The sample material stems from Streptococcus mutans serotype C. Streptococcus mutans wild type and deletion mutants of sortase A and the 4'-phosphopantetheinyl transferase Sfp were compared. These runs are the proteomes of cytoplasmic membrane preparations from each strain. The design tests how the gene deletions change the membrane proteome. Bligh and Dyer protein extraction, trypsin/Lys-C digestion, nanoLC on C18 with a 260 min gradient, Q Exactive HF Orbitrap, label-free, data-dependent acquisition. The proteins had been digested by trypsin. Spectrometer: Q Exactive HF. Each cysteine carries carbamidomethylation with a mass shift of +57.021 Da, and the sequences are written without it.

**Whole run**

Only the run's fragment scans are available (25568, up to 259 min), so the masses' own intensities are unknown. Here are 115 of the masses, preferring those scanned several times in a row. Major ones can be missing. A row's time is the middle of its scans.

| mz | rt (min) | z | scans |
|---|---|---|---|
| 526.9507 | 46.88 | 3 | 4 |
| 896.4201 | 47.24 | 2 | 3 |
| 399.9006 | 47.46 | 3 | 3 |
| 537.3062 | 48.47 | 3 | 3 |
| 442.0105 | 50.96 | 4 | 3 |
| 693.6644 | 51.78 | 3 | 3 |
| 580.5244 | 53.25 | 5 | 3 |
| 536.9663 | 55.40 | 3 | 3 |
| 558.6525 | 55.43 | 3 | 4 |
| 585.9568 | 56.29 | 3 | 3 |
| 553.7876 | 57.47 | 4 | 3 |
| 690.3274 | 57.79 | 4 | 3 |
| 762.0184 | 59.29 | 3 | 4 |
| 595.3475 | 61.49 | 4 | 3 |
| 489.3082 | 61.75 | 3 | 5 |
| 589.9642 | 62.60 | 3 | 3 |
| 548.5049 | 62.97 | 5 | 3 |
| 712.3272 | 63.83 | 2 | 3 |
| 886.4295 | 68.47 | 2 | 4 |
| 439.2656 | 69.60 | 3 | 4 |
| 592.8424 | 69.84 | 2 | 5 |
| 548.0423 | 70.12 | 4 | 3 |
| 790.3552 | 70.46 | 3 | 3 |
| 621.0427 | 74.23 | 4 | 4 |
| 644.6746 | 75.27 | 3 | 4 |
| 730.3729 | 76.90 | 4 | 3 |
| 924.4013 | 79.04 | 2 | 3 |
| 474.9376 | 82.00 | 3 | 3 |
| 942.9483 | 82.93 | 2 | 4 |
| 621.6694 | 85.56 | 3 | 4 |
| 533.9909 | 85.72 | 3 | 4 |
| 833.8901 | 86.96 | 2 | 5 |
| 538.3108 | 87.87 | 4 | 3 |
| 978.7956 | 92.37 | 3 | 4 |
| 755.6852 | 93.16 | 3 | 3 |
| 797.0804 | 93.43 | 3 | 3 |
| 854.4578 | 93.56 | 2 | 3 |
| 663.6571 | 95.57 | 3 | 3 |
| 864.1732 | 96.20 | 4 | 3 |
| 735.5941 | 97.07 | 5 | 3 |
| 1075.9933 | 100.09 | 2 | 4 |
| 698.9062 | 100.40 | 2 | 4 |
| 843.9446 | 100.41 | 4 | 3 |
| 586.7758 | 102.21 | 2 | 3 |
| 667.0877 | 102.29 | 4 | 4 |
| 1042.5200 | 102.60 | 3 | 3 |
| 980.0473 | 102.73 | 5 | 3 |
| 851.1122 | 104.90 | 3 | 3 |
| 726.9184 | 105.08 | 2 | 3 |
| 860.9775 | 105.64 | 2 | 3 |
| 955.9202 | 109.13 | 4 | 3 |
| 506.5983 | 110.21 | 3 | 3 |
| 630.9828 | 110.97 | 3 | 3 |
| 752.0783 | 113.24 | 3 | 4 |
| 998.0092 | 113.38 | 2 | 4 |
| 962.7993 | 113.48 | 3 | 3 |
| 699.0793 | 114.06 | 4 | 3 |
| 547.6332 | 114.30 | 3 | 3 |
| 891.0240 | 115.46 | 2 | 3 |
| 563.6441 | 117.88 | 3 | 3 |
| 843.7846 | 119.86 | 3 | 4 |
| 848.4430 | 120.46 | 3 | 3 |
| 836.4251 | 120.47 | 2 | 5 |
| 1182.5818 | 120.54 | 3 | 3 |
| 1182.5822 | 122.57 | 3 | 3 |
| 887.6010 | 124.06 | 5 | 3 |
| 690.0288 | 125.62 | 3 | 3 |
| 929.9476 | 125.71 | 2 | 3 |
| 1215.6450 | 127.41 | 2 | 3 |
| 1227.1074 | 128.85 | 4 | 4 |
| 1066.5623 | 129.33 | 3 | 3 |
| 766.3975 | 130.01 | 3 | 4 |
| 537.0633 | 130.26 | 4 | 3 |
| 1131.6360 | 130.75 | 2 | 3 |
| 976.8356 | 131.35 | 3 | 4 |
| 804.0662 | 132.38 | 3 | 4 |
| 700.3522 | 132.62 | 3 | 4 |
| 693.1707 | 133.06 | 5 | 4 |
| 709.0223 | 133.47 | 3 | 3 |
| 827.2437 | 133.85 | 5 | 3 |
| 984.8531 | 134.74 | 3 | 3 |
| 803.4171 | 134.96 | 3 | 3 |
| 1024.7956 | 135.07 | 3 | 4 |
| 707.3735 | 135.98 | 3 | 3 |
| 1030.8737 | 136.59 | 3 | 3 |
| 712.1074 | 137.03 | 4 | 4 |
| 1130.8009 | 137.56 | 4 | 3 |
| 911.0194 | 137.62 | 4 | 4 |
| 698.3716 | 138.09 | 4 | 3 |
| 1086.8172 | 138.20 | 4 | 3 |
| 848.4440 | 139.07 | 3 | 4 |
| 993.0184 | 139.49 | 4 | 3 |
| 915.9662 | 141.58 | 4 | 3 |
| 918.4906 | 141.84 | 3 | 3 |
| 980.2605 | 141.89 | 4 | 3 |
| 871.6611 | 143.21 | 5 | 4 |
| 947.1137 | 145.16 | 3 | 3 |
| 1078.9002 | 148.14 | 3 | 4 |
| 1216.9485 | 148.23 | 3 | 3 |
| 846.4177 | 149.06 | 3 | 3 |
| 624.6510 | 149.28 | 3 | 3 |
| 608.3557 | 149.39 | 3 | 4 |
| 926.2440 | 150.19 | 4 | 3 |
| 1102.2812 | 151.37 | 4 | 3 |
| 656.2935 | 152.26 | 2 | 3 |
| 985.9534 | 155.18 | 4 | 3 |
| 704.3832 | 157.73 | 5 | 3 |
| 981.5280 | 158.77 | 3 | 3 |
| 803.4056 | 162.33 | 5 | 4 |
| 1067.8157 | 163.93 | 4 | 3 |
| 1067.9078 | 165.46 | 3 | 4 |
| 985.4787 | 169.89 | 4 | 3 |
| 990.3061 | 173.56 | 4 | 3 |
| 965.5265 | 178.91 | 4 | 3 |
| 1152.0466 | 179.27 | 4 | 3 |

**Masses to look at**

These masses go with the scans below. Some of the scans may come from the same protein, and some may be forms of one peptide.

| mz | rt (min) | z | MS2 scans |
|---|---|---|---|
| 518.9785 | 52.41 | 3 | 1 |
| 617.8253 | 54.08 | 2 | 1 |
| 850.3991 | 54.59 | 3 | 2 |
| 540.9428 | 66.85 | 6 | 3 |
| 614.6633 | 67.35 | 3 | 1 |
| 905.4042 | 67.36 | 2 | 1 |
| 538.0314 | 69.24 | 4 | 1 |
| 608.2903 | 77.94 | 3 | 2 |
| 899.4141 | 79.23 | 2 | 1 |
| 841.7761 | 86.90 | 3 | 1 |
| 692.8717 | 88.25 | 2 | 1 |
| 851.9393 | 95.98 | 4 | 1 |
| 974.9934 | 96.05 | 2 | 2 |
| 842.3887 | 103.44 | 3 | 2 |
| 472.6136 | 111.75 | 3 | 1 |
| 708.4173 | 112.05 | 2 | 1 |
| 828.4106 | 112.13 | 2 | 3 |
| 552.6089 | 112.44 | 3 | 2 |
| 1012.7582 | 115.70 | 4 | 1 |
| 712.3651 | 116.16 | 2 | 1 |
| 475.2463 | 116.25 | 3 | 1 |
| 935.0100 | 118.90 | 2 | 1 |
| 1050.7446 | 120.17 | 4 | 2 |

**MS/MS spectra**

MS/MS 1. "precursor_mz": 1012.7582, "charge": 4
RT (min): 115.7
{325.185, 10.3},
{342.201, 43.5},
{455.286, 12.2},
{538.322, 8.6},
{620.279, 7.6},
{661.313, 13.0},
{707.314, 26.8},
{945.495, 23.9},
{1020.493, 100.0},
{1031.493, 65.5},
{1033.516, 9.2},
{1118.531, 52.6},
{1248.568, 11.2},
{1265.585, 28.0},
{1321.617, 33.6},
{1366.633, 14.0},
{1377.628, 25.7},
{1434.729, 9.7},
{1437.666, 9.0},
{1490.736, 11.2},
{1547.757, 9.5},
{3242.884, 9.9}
Best hit: DLLLQTLPGYLSGKIEPQAQDDSQATFSPNISSQEEK
Estimated probability: 90%
From: Methionyl-tRNA formyltransferase (fmt, Q8DVK4)
Explained peaks:
325.185: int(PNI)
342.201: b3
455.286: b4
620.279: y5
707.314: y6
1031.493: y9
1118.531: y10
1248.568: y11-NH3
1265.585: y11
1366.633: y12
1437.666: y13
1547.757: y14-H2O

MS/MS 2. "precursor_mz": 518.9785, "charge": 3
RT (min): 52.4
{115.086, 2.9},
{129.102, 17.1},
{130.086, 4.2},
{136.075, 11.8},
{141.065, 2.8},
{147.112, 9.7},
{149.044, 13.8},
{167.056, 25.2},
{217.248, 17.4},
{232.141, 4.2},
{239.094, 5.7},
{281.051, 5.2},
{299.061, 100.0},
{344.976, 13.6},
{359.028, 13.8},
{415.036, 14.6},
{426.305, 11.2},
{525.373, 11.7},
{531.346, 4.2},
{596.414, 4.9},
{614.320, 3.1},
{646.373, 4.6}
Best hit: KALIVAANQDALSLK
Estimated probability: 90%
From: Methionyl-tRNA formyltransferase (fmt, Q8DVK4)
Explained peaks:
129.102: y1-H2O
130.086: y1-NH3
147.112: y1
426.305: b4
525.373: b5
531.346: y5
596.414: b6
646.373: y6

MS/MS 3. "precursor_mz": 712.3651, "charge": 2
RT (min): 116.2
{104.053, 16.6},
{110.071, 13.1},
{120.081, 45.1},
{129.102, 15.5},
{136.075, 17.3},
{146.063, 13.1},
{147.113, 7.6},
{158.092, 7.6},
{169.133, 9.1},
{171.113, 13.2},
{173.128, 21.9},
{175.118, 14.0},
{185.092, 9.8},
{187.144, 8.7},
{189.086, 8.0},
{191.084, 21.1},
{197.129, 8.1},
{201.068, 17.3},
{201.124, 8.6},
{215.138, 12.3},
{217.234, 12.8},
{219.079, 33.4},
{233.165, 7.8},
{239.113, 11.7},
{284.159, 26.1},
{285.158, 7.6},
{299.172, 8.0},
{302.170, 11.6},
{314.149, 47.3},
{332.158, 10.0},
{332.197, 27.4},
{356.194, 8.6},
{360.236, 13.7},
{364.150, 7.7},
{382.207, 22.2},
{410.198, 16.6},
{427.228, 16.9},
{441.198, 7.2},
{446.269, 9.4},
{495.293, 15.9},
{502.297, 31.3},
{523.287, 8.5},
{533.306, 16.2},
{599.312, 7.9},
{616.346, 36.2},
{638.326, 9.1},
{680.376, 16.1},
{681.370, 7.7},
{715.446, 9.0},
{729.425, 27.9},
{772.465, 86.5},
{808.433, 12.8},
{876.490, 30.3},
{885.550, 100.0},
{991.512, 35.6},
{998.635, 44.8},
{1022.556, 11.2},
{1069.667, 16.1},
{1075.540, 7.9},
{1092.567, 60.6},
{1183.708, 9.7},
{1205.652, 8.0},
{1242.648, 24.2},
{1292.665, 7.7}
Best hit: MSITDFLNGLGQK
Estimated probability: 99%
From: Methionyl-tRNA formyltransferase (fmt, Q8DVK4)
Explained peaks:
104.053: imm(M)
120.081: imm(F)
129.102: y1-H2O
147.113: y1
191.084: a2
201.068: b2-H2O
219.079: b2
284.159: int(SIT-H2O)
299.172: int(LGQ)
302.170: int(SIT)
314.149: b3-H2O
332.158: b3
332.197: y3
364.150: int(TDF)
502.297: y5
599.312: y6-NH3
616.346: y6
638.326: y12-NH3²⁺
729.425: y7
876.490: y8
991.512: y9
1075.540: y10-NH3
1092.567: y10
1205.652: y11
Probable second peptide in the scan: LGANAILGVSIAVAR, charge 2, m/z 712.93; its peaks: b2 171.113, y1 175.118, b4 356.194, b5 427.228, y7 715.446, y8 772.465, y9 885.550, y10 998.635, y11 1069.667, y12 1183.708

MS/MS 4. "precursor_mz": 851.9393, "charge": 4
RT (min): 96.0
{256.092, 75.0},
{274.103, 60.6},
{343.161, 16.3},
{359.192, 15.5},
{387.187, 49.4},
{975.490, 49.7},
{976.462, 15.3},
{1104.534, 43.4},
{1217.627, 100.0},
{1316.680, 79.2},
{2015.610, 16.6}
Best hit: unassigned

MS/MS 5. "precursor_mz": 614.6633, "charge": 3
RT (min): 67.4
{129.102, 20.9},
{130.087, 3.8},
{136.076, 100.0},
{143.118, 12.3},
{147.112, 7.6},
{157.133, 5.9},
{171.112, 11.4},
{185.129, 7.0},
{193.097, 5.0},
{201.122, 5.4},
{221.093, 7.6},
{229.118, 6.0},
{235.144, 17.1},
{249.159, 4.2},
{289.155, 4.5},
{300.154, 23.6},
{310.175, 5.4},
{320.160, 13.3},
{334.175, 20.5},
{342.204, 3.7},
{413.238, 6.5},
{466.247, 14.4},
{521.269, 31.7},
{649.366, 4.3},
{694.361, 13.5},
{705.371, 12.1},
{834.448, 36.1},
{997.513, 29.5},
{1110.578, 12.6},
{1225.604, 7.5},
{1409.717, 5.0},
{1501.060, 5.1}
Best hit: LGYVALDLYGQKPNYK
Estimated probability: 99%
From: Inositol monophosphatase family protein (IGS65_002575, A0AAX1K3Q8)
Explained peaks:
129.102: y1-H2O
130.087: y1-NH3
136.076: imm(Y)
143.118: a2
147.112: y1
157.133: int(AL-CO)
171.112: b2
185.129: int(AL)
193.097: int(GY-CO)
201.122: int(LD-CO)
221.093: int(GY)
229.118: int(LD)
300.154: int(ALD)
310.175: y2
320.160: int(GYV)
334.175: b3
413.238: int(ALDL)
521.269: y4
649.366: y5
705.371: y12²⁺
834.448: y7
997.513: y8
1110.578: y9
1225.604: y10
1409.717: y12

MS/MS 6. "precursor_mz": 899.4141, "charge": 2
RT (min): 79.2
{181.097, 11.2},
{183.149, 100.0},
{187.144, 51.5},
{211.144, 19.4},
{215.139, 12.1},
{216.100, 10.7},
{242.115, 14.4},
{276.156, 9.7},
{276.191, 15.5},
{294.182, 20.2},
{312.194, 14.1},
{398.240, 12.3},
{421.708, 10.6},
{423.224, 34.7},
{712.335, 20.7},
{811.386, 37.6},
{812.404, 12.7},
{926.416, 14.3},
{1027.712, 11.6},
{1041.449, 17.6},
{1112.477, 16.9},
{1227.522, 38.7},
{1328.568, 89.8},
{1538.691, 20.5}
Best hit: ASTPITDADDVGTMFEK
Estimated probability: 99%
From: Methionyl-tRNA formyltransferase (fmt, Q8DVK4)
Explained peaks:
183.149: int(PI-CO)
187.144: int(IT-CO)
211.144: int(PI)
215.139: int(IT)
242.115: b3-H2O
276.156: y2
423.224: y3
712.335: y6
811.386: y7
926.416: y8
1041.449: y9
1112.477: y10
1227.522: y11
1328.568: y12
1538.691: y14

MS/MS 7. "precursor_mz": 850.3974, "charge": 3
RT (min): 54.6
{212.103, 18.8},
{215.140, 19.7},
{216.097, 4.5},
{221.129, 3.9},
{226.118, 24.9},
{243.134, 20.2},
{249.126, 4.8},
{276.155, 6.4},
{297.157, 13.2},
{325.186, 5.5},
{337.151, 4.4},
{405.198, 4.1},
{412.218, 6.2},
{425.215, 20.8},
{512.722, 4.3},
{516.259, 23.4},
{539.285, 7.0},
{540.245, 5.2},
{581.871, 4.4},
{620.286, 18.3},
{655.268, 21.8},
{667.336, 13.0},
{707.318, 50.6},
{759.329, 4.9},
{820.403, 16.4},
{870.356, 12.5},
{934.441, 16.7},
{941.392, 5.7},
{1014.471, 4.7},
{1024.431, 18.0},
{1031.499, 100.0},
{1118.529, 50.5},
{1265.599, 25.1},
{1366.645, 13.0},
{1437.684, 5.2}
Compared with scan 1, the neutral mass is about 1498.83 Da lighter. The peaks in common include scan 1's y5, y6, y9, y10, y11, y12 and y13.
Best hit: IEPQAQDDSQATFSPNISSQEEK
Estimated probability: 90%
From: Methionyl-tRNA formyltransferase (fmt, Q8DVK4)
Explained peaks:
212.103: int(PN)
215.140: a2
216.097: int(SQ)
226.118: int(PQ)
243.134: b2
276.155: y2
297.157: int(PQA)
325.186: int(PNI)
405.198: y3
412.218: int(SPNI)
425.215: int(PQAQ)
516.259: y9²⁺
539.285: b5
620.286: y5
655.268: int(PQAQDD)
667.336: b6
707.318: y6
820.403: y7
934.441: y8
1014.471: y9-NH3
1031.499: y9
1118.529: y10
1265.599: y11
1366.645: y12
1437.684: y13

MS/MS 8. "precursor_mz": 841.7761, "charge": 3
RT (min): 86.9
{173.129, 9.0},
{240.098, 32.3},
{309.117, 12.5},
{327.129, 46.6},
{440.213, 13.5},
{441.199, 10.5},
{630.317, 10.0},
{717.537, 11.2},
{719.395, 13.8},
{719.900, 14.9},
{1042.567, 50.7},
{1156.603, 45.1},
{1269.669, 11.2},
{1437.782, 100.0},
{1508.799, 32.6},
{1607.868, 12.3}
Best hit: EQSLEDTIVAPAINPNQEIWKK
Estimated probability: 60%
Competing matches: something unlisted, 40%
From: Mid-cell-anchored protein Z (mapZ, Q8DVK9), if the peptide is right
Explained peaks:
240.098: b2-H2O
327.129: b3-H2O
440.213: b4-H2O
441.199: b4-NH3
719.395: y12²⁺
719.900: y12²⁺+i
1042.567: y8
1156.603: y9
1437.782: y12
1508.799: y13
1607.868: y14

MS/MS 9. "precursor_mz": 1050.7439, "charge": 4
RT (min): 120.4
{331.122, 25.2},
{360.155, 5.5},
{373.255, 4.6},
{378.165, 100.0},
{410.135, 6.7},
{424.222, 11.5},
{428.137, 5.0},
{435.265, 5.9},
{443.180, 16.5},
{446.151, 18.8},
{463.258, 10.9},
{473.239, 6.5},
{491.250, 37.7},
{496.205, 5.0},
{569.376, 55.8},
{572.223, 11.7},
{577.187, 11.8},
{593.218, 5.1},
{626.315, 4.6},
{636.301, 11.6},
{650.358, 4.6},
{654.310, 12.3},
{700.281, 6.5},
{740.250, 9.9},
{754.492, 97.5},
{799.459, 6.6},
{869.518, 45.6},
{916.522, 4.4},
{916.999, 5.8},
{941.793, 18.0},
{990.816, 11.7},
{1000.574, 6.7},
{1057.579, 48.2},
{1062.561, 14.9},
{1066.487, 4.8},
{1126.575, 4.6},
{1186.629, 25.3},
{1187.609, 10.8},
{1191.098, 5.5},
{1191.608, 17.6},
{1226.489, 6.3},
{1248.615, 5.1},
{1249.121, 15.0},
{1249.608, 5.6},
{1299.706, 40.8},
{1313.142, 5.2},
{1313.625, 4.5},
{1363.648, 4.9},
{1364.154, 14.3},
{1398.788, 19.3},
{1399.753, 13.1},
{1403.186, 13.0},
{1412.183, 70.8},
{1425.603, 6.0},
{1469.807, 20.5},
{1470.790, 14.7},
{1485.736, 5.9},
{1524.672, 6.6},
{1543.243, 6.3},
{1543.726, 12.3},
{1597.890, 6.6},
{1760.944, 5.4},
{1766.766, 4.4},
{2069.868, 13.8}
Best hit: unassigned

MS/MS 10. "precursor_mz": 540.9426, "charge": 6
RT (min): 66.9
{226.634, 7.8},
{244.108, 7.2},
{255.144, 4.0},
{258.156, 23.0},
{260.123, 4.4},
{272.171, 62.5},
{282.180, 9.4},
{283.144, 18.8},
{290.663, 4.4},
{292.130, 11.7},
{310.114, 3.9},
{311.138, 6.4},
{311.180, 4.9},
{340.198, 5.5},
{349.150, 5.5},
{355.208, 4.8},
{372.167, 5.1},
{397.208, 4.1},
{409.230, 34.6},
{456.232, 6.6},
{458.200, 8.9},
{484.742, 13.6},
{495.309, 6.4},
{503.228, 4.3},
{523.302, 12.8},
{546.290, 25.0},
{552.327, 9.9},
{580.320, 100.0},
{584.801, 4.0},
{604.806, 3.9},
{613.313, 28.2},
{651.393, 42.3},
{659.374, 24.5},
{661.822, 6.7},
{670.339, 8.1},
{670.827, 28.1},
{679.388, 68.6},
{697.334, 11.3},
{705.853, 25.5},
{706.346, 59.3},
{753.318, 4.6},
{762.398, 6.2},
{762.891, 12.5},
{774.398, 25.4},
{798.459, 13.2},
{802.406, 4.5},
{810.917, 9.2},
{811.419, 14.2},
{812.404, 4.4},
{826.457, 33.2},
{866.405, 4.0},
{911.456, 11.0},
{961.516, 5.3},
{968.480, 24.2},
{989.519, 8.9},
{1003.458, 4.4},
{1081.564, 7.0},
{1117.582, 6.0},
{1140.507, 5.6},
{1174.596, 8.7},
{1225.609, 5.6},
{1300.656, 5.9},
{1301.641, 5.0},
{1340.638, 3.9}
Best hit: MITSKDNLTLIFVHACGVGNWMWYKQK
Estimated probability: 60%
Competing matches: something unlisted, 40%
From: Alpha/beta superfamily hydrolase (SMU_1337c, Q8DTK0), if the peptide is right
Explained peaks:
661.822: y10-NH3²⁺
670.339: y10²⁺
1117.582: b10
1340.638: y22²⁺

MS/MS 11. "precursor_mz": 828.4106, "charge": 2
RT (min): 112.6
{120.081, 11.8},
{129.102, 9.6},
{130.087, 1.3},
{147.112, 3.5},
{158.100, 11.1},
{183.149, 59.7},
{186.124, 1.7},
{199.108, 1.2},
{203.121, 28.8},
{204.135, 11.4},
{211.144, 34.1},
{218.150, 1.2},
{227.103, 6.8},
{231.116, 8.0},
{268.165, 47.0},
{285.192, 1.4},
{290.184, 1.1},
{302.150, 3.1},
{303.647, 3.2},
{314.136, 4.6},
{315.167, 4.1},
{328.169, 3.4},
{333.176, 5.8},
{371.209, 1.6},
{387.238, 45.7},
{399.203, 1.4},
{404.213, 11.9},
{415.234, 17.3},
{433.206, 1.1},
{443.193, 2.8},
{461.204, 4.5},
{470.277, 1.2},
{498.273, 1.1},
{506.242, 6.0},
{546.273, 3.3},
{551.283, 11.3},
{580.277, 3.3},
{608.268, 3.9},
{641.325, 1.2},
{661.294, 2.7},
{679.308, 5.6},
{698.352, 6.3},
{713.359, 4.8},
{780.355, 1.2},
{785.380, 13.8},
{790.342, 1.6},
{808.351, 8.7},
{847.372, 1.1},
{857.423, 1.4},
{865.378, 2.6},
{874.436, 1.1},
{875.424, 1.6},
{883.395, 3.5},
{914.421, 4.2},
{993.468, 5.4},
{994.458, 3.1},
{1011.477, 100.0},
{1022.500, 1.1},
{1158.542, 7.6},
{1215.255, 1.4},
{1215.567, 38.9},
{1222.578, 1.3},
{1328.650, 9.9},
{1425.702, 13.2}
Best hit: MVPLGFPESFFAEGK
Estimated probability: 99%
From: dTDP-4-keto-L-rhamnose reductase (rmlC, P95779)
Explained peaks:
120.081: imm(F)
129.102: y1-H2O
130.087: y1-NH3
147.112: y1
183.149: int(PL-CO)
186.124: y2-H2O
199.108: int(PE-CO)
203.121: a2
204.135: y2
211.144: int(PL)
227.103: int(PE)
231.116: b2
268.165: int(PLG)
302.150: int(GFP)
314.136: int(PES)
315.167: y3-H2O
328.169: b3
333.176: y3
404.213: y4
415.234: int(PLGF)
461.204: int(FPES)
470.277: a5
498.273: b5
506.242: y9²⁺
551.283: y5
608.268: int(PESFF)
641.325: int(PLGFPE)
679.308: int(PESFFA)
698.352: y6
713.359: y13²⁺
785.380: y7
914.421: y8
993.468: y9-H2O
994.458: y9-NH3
1011.477: y9
1158.542: y10
1215.567: y11
1328.650: y12
1425.702: y13

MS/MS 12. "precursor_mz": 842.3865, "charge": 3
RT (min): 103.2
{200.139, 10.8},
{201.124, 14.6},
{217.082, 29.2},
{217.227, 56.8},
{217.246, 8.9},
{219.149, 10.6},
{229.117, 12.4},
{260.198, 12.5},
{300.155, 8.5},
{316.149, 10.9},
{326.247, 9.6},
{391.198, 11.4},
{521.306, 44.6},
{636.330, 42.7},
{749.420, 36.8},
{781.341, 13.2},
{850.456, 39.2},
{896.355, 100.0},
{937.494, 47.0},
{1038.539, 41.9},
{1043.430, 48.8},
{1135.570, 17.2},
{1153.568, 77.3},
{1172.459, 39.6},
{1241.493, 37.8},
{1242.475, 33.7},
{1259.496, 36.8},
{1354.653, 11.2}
Best hit: KFDTSSDDFESIDTSTLDNFIK
Estimated probability: 99%
From: Mid-cell-anchored protein Z (mapZ, Q8DVK9)
Explained peaks:
201.124: int(SI)
217.082: int(DT)
229.117: int(ID)
260.198: y2
316.149: int(SID)
391.198: b3
521.306: y4
636.330: y5
749.420: y6
781.341: b7
850.456: y7
896.355: b8
937.494: y8
1038.539: y9
1043.430: b9
1135.570: y10-H2O
1153.568: y10
1172.459: b10
1241.493: b11-H2O
1242.475: b11-NH3
1259.496: b11

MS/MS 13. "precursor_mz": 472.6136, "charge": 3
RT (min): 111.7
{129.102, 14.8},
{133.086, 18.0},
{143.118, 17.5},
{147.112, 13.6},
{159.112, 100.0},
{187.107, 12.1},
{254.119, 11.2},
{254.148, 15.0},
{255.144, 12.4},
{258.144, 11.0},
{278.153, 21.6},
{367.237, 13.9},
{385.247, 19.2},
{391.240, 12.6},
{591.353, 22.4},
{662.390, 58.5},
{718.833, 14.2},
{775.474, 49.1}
Best hit: SVAVNGIIASILMK
Estimated probability: 99%
From: DNA translocase FtsK (ftsK, Q8DSX7)
Explained peaks:
129.102: y1-H2O
147.112: y1
159.112: a2
187.107: b2
258.144: b3
278.153: y2
385.247: int(IIAS)
391.240: y3
591.353: y5
662.390: y6
775.474: y7

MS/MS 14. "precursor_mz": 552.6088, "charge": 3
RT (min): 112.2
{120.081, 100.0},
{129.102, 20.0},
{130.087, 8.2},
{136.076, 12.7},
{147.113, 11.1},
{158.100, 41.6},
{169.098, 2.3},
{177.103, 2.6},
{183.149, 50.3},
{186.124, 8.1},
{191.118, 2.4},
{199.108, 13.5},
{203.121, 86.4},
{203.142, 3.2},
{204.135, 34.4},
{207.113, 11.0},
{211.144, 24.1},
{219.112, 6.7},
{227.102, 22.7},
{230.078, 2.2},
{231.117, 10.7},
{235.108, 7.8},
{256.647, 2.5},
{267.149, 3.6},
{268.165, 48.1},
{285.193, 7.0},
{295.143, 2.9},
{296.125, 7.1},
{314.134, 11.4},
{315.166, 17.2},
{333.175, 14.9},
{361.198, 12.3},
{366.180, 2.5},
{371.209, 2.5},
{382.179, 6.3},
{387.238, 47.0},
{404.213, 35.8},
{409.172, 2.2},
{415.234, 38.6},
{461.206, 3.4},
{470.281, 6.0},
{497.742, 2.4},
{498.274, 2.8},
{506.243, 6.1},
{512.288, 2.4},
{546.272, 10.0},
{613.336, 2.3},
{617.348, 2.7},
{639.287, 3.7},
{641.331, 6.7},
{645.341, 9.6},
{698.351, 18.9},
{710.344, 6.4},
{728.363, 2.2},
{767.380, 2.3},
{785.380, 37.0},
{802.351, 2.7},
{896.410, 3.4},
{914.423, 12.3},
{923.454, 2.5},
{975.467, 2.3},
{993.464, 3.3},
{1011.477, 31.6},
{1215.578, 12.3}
The same neutral mass as scan 11, in a different charge state and at about the same time. Recurring here: scan 11's y3, y4, y6, y7, y8, y9, y9²⁺ and y11.
Best hit: MVPLGFPESFFAEGK
Estimated probability: 99%
From: dTDP-4-keto-L-rhamnose reductase (rmlC, P95779)
Explained peaks:
120.081: imm(F)
129.102: y1-H2O
130.087: y1-NH3
147.113: y1
183.149: int(PL-CO)
186.124: y2-H2O
191.118: int(FA-CO)
199.108: int(PE-CO)
203.121: a2
204.135: y2
207.113: int(SF-CO)
211.144: int(PL)
219.112: int(FA)
227.102: int(PE)
231.117: b2
235.108: int(SF)
267.149: int(FF-CO)
268.165: int(PLG)
295.143: int(FF)
296.125: int(PES-H2O)
314.134: int(PES)
315.166: y3-H2O
333.175: y3
366.180: int(FFA)
404.213: y4
415.234: int(PLGF)
470.281: a5
498.274: b5
506.243: y9²⁺
512.288: int(PLGFP)
617.348: a6
641.331: int(PLGFPE)
645.341: b6
698.351: y6
785.380: y7
896.410: y8-H2O
914.423: y8
993.464: y9-H2O
1011.477: y9
1215.578: y11

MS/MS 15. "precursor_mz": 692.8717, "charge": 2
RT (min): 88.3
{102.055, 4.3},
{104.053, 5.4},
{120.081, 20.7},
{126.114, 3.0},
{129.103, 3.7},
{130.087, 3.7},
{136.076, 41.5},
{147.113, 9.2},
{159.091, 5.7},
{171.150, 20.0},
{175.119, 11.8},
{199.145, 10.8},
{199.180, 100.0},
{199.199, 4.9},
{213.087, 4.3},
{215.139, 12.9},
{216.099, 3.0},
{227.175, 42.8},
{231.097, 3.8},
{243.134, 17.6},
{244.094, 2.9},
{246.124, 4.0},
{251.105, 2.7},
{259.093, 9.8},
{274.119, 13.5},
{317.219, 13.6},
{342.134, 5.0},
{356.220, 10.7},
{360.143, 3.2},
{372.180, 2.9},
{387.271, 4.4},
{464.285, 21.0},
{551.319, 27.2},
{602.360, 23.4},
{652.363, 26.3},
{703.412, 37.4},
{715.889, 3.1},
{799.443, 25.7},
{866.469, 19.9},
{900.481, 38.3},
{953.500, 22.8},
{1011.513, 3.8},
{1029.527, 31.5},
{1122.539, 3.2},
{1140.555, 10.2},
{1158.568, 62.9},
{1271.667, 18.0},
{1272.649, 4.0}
Best hit: ILEETFTSFGIK
Estimated probability: 99%
From: DNA translocase FtsK (ftsK, Q8DSX7)
Explained peaks:
102.055: imm(E)
120.081: imm(F)
129.103: y1-H2O
130.087: y1-NH3
147.113: y1
199.180: a2
213.087: int(ET-H2O)
215.139: int(LE-CO)
227.175: b2
231.097: int(ET)
243.134: int(LE)
259.093: int(EE)
317.219: y3
356.220: b3
360.143: int(EET)
372.180: int(LEE)
464.285: y4
551.319: y5
652.363: y6
799.443: y7
900.481: y8
1011.513: y9-H2O
1029.527: y9
1140.555: y10-H2O
1158.568: y10
1271.667: y11

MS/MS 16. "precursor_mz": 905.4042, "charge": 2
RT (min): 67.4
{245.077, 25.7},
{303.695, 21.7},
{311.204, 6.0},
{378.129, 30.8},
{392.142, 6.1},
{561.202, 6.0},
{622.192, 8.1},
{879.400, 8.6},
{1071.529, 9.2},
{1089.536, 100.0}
Best hit: DEFDDVPLSDTQETAK
Estimated probability: 90%
From: Mid-cell-anchored protein Z (mapZ, Q8DVK9)
Explained peaks:
245.077: b2
378.129: int(FDD)
392.142: b3
622.192: b5
879.400: y8
1071.529: y10-H2O
1089.536: y10

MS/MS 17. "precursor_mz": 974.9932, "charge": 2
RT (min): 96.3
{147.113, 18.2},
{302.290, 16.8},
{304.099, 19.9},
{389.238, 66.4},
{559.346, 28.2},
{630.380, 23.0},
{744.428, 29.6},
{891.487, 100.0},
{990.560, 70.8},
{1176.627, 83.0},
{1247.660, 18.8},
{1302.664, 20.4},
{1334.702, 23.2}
Best hit: IADSNNSAWVFNAGILEK
Estimated probability: 99%
From: Mid-cell-anchored protein Z (mapZ, Q8DVK9)
Explained peaks:
147.113: y1
389.238: y3
559.346: y5
630.380: y6
744.428: y7
891.487: y8
990.560: y9
1176.627: y10
1247.660: y11
1334.702: y12

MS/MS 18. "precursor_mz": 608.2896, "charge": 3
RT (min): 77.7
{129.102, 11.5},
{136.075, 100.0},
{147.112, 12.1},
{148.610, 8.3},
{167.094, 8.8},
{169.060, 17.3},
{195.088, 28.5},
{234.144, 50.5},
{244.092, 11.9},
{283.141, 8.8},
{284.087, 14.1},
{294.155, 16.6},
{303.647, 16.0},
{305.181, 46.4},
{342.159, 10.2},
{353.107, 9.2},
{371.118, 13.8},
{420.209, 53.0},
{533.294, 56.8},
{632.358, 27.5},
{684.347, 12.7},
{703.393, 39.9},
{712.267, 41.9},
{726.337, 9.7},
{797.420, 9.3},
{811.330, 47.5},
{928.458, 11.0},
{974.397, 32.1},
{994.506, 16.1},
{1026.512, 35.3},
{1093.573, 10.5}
Best hit: EGDSFGHVYQAVIDASK
Estimated probability: 99%
From: dTDP-4-keto-L-rhamnose reductase (rmlC, P95779)
Explained peaks:
129.102: y1-H2O
136.075: imm(Y)
147.112: y1
167.094: int(GH-CO)
169.060: b2-H2O
195.088: int(GH)
234.144: y2
284.087: b3-H2O
294.155: int(GHV)
305.181: y3
371.118: b4-H2O
420.209: y4
533.294: y5
632.358: y6
703.393: y7
712.267: b7-H2O
811.330: b8-H2O
974.397: b9-H2O
994.506: y9
1093.573: y10

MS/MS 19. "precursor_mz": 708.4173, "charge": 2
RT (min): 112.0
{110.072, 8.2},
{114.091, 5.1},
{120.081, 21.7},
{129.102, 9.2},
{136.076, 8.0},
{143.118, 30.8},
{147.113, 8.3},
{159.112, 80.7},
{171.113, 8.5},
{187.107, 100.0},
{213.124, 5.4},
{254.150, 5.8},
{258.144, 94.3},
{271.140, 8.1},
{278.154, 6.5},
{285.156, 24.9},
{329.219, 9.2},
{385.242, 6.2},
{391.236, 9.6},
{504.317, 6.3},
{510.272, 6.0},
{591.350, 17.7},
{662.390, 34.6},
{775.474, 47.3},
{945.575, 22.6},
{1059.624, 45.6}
Same neutral mass as scan 13, at another charge and at about the same time. Recurring here: that scan's b2, b3, y1, y2, y3, y5, y6 and y7.
Best hit: SVAVNGIIASILMK
Estimated probability: 99%
From: DNA translocase FtsK (ftsK, Q8DSX7)
Explained peaks:
129.102: y1-H2O
143.118: int(VA-CO)
147.113: y1
159.112: a2
171.113: int(VA)
187.107: b2
258.144: b3
271.140: int(VNG)
278.154: y2
285.156: int(AVN)
385.242: int(IIAS)
391.236: y3
504.317: y4
510.272: b6-H2O
591.350: y5
662.390: y6
775.474: y7
945.575: y9
1059.624: y10

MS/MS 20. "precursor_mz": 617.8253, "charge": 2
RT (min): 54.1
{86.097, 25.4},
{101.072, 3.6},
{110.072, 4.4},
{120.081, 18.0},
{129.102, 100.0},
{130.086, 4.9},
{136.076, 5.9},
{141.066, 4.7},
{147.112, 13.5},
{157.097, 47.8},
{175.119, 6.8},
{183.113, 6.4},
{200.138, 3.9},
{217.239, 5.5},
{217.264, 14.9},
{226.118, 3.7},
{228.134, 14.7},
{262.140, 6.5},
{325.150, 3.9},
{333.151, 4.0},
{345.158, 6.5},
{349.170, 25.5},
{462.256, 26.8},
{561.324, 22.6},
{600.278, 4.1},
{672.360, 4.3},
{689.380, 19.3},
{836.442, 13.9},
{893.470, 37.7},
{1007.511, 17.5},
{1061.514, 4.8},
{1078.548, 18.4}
Best hit: GVANGFQVLSDK
Estimated probability: 99%
From: dTDP-4-keto-L-rhamnose reductase (rmlC, P95779)
Explained peaks:
86.097: imm(L/I)
101.072: imm(Q)
120.081: imm(F)
129.102: a2
130.086: y1-NH3
147.112: y1
157.097: b2
200.138: a3
228.134: b3
262.140: y2
325.150: b4-NH3
349.170: y3
462.256: y4
561.324: y5
672.360: y6-NH3
689.380: y6
836.442: y7
893.470: y8
1007.511: y9
1061.514: y10-NH3
1078.548: y10

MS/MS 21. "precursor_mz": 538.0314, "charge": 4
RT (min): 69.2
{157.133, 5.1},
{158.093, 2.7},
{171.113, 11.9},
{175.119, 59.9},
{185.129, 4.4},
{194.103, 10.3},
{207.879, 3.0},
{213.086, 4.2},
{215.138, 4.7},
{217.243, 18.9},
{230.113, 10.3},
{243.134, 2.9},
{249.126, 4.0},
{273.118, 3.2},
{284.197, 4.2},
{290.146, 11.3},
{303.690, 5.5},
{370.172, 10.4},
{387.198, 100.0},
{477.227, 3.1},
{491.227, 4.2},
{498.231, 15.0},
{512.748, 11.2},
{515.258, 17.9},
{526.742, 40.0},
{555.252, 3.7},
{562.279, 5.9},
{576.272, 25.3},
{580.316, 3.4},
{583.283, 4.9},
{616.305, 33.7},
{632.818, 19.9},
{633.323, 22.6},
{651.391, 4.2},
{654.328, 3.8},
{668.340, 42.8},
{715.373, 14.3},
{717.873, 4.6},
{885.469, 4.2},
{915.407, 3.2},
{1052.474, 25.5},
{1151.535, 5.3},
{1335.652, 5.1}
Best hit: GLLEDSHYHVLAVVTQPDR
Estimated probability: 99%
From: Methionyl-tRNA formyltransferase (fmt, Q8DVK4)
Explained peaks:
157.133: int(LA-CO)
158.093: y1-NH3
171.113: b2
175.119: y1
185.129: int(LA)
194.103: y3²⁺
213.086: int(PD)
215.138: int(LE-CO)
230.113: int(TQ)
243.134: int(LE)
249.126: y4-H2O²⁺
273.118: y2-NH3
284.197: b3
290.146: y2
370.172: y3-NH3
387.198: y3
498.231: y4-NH3
515.258: y4
526.742: b9²⁺
576.272: b10²⁺
616.305: y5
632.818: b11²⁺
633.323: b11²⁺+i
668.340: b12²⁺
715.373: y6
717.873: b13²⁺
885.469: y8
1052.474: b9
1151.535: b10
1335.652: b12

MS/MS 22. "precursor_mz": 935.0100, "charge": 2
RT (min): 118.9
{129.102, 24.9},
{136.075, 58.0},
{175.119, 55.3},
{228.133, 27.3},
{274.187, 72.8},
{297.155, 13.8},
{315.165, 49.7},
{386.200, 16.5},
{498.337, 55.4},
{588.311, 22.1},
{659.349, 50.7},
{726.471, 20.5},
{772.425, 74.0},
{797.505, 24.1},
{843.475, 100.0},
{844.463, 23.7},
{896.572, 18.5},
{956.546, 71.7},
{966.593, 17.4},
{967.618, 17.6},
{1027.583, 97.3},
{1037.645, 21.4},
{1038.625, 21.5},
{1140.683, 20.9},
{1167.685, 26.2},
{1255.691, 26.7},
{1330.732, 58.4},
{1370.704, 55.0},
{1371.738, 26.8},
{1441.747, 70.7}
Best hit: ISNLADDLALALAAQDVR
Estimated probability: 99%
From: DNA translocase FtsK (ftsK, Q8DSX7)
Explained peaks:
175.119: y1
228.133: int(NL)
274.187: y2
297.155: b3-H2O
315.165: b3
386.200: int(SNLA)
588.311: y5
659.349: y6
772.425: y7
843.475: y8
956.546: y9
1027.583: y10
1140.683: y11
1255.691: y12
1370.704: y13
1441.747: y14

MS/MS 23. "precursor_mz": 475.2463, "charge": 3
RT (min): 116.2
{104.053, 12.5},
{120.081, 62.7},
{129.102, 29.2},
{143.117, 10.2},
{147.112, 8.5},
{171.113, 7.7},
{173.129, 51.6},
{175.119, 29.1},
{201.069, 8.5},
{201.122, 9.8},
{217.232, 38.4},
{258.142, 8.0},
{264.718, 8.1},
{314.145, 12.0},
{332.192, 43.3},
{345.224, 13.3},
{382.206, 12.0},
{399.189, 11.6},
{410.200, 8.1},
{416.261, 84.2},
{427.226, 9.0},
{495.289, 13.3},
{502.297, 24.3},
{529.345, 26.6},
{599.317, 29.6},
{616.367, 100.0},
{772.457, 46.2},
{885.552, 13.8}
Same neutral mass as scan 3, at another charge and at about the same time. The peaks in common include scan 3's y1, y3 and y5.
Best hit: MSITDFLNGLGQK
Estimated probability: 90%
From: Methionyl-tRNA formyltransferase (fmt, Q8DVK4)
Explained peaks:
104.053: imm(M)
120.081: imm(F)
129.102: y1-H2O
147.112: y1
201.069: b2-H2O
258.142: y2-NH3
332.192: y3
502.297: y5
599.317: y6-NH3
Probable second peptide in the scan: LGANAILGVSIAVAR, charge 3, m/z 475.62; its peaks: b2 171.113, y1 175.119, y3 345.224, y4 416.261, y5 529.345, y9 885.552

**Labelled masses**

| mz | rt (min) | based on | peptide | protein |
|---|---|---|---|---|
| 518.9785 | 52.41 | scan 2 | KALIVAANQDALSLK | fmt |
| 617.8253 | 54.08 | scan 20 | GVANGFQVLSDK | rmlC |
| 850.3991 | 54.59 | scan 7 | IEPQAQDDSQATFSPNISSQEEK | fmt |
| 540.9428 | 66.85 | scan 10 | MITSKDNLTLIFVHACGVGNWMWYKQK (uncertain) | Alpha/beta superfamily hydrolase (Q8DTK0), if the peptide is right |
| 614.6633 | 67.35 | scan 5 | LGYVALDLYGQKPNYK | Inositol monophosphatase family protein (A0AAX1K3Q8) |
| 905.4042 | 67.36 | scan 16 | DEFDDVPLSDTQETAK | mapZ |
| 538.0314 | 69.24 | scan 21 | GLLEDSHYHVLAVVTQPDR | fmt |
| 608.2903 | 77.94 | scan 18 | EGDSFGHVYQAVIDASK | rmlC |
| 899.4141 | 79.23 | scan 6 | ASTPITDADDVGTMFEK | fmt |
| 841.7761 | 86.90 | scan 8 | EQSLEDTIVAPAINPNQEIWKK (uncertain) | mapZ, if the peptide is right |
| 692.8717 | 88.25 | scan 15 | ILEETFTSFGIK | ftsK |
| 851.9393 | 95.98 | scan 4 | no label | - |
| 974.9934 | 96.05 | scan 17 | IADSNNSAWVFNAGILEK | mapZ |
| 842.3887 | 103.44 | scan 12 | KFDTSSDDFESIDTSTLDNFIK | mapZ |
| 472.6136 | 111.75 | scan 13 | SVAVNGIIASILMK | ftsK |
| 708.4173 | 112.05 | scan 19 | SVAVNGIIASILMK | ftsK |
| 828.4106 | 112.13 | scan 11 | MVPLGFPESFFAEGK | rmlC |
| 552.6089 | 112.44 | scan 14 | MVPLGFPESFFAEGK | rmlC |
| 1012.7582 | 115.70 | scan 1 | DLLLQTLPGYLSGKIEPQAQDDSQATFSPNISSQEEK | fmt |
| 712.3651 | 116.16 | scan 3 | MSITDFLNGLGQK | fmt |
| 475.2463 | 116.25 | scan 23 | MSITDFLNGLGQK | fmt |
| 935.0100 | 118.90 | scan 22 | ISNLADDLALALAAQDVR | ftsK |
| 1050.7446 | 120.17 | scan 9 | no label | - |

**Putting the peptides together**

- Scans 1, 2, 3, 6, 7, 21 and 23: 6 peptides of Methionyl-tRNA formyltransferase (fmt, Q8DVK4). These scans cover residues 19-37, 152-168, 175-211, 266-280 and 290-302 of its 311 residues.
- Scans 11, 14, 18 and 20: 3 peptides of dTDP-4-keto-L-rhamnose reductase (rmlC, P95779). These scans cover residues 46-60, 102-118 and 125-136 of its 198 residues.
- Scans 12, 16 and 17: 3 peptides of Mid-cell-anchored protein Z (mapZ, Q8DVK9). These scans cover residues 39-60, 117-132 and 441-458 of its 521 residues. Scan 8 may belong here too.
- Scans 13, 15, 19 and 22: 3 peptides of DNA translocase FtsK (ftsK, Q8DSX7). These scans cover residues 345-356, 384-401 and 475-488 of its 787 residues.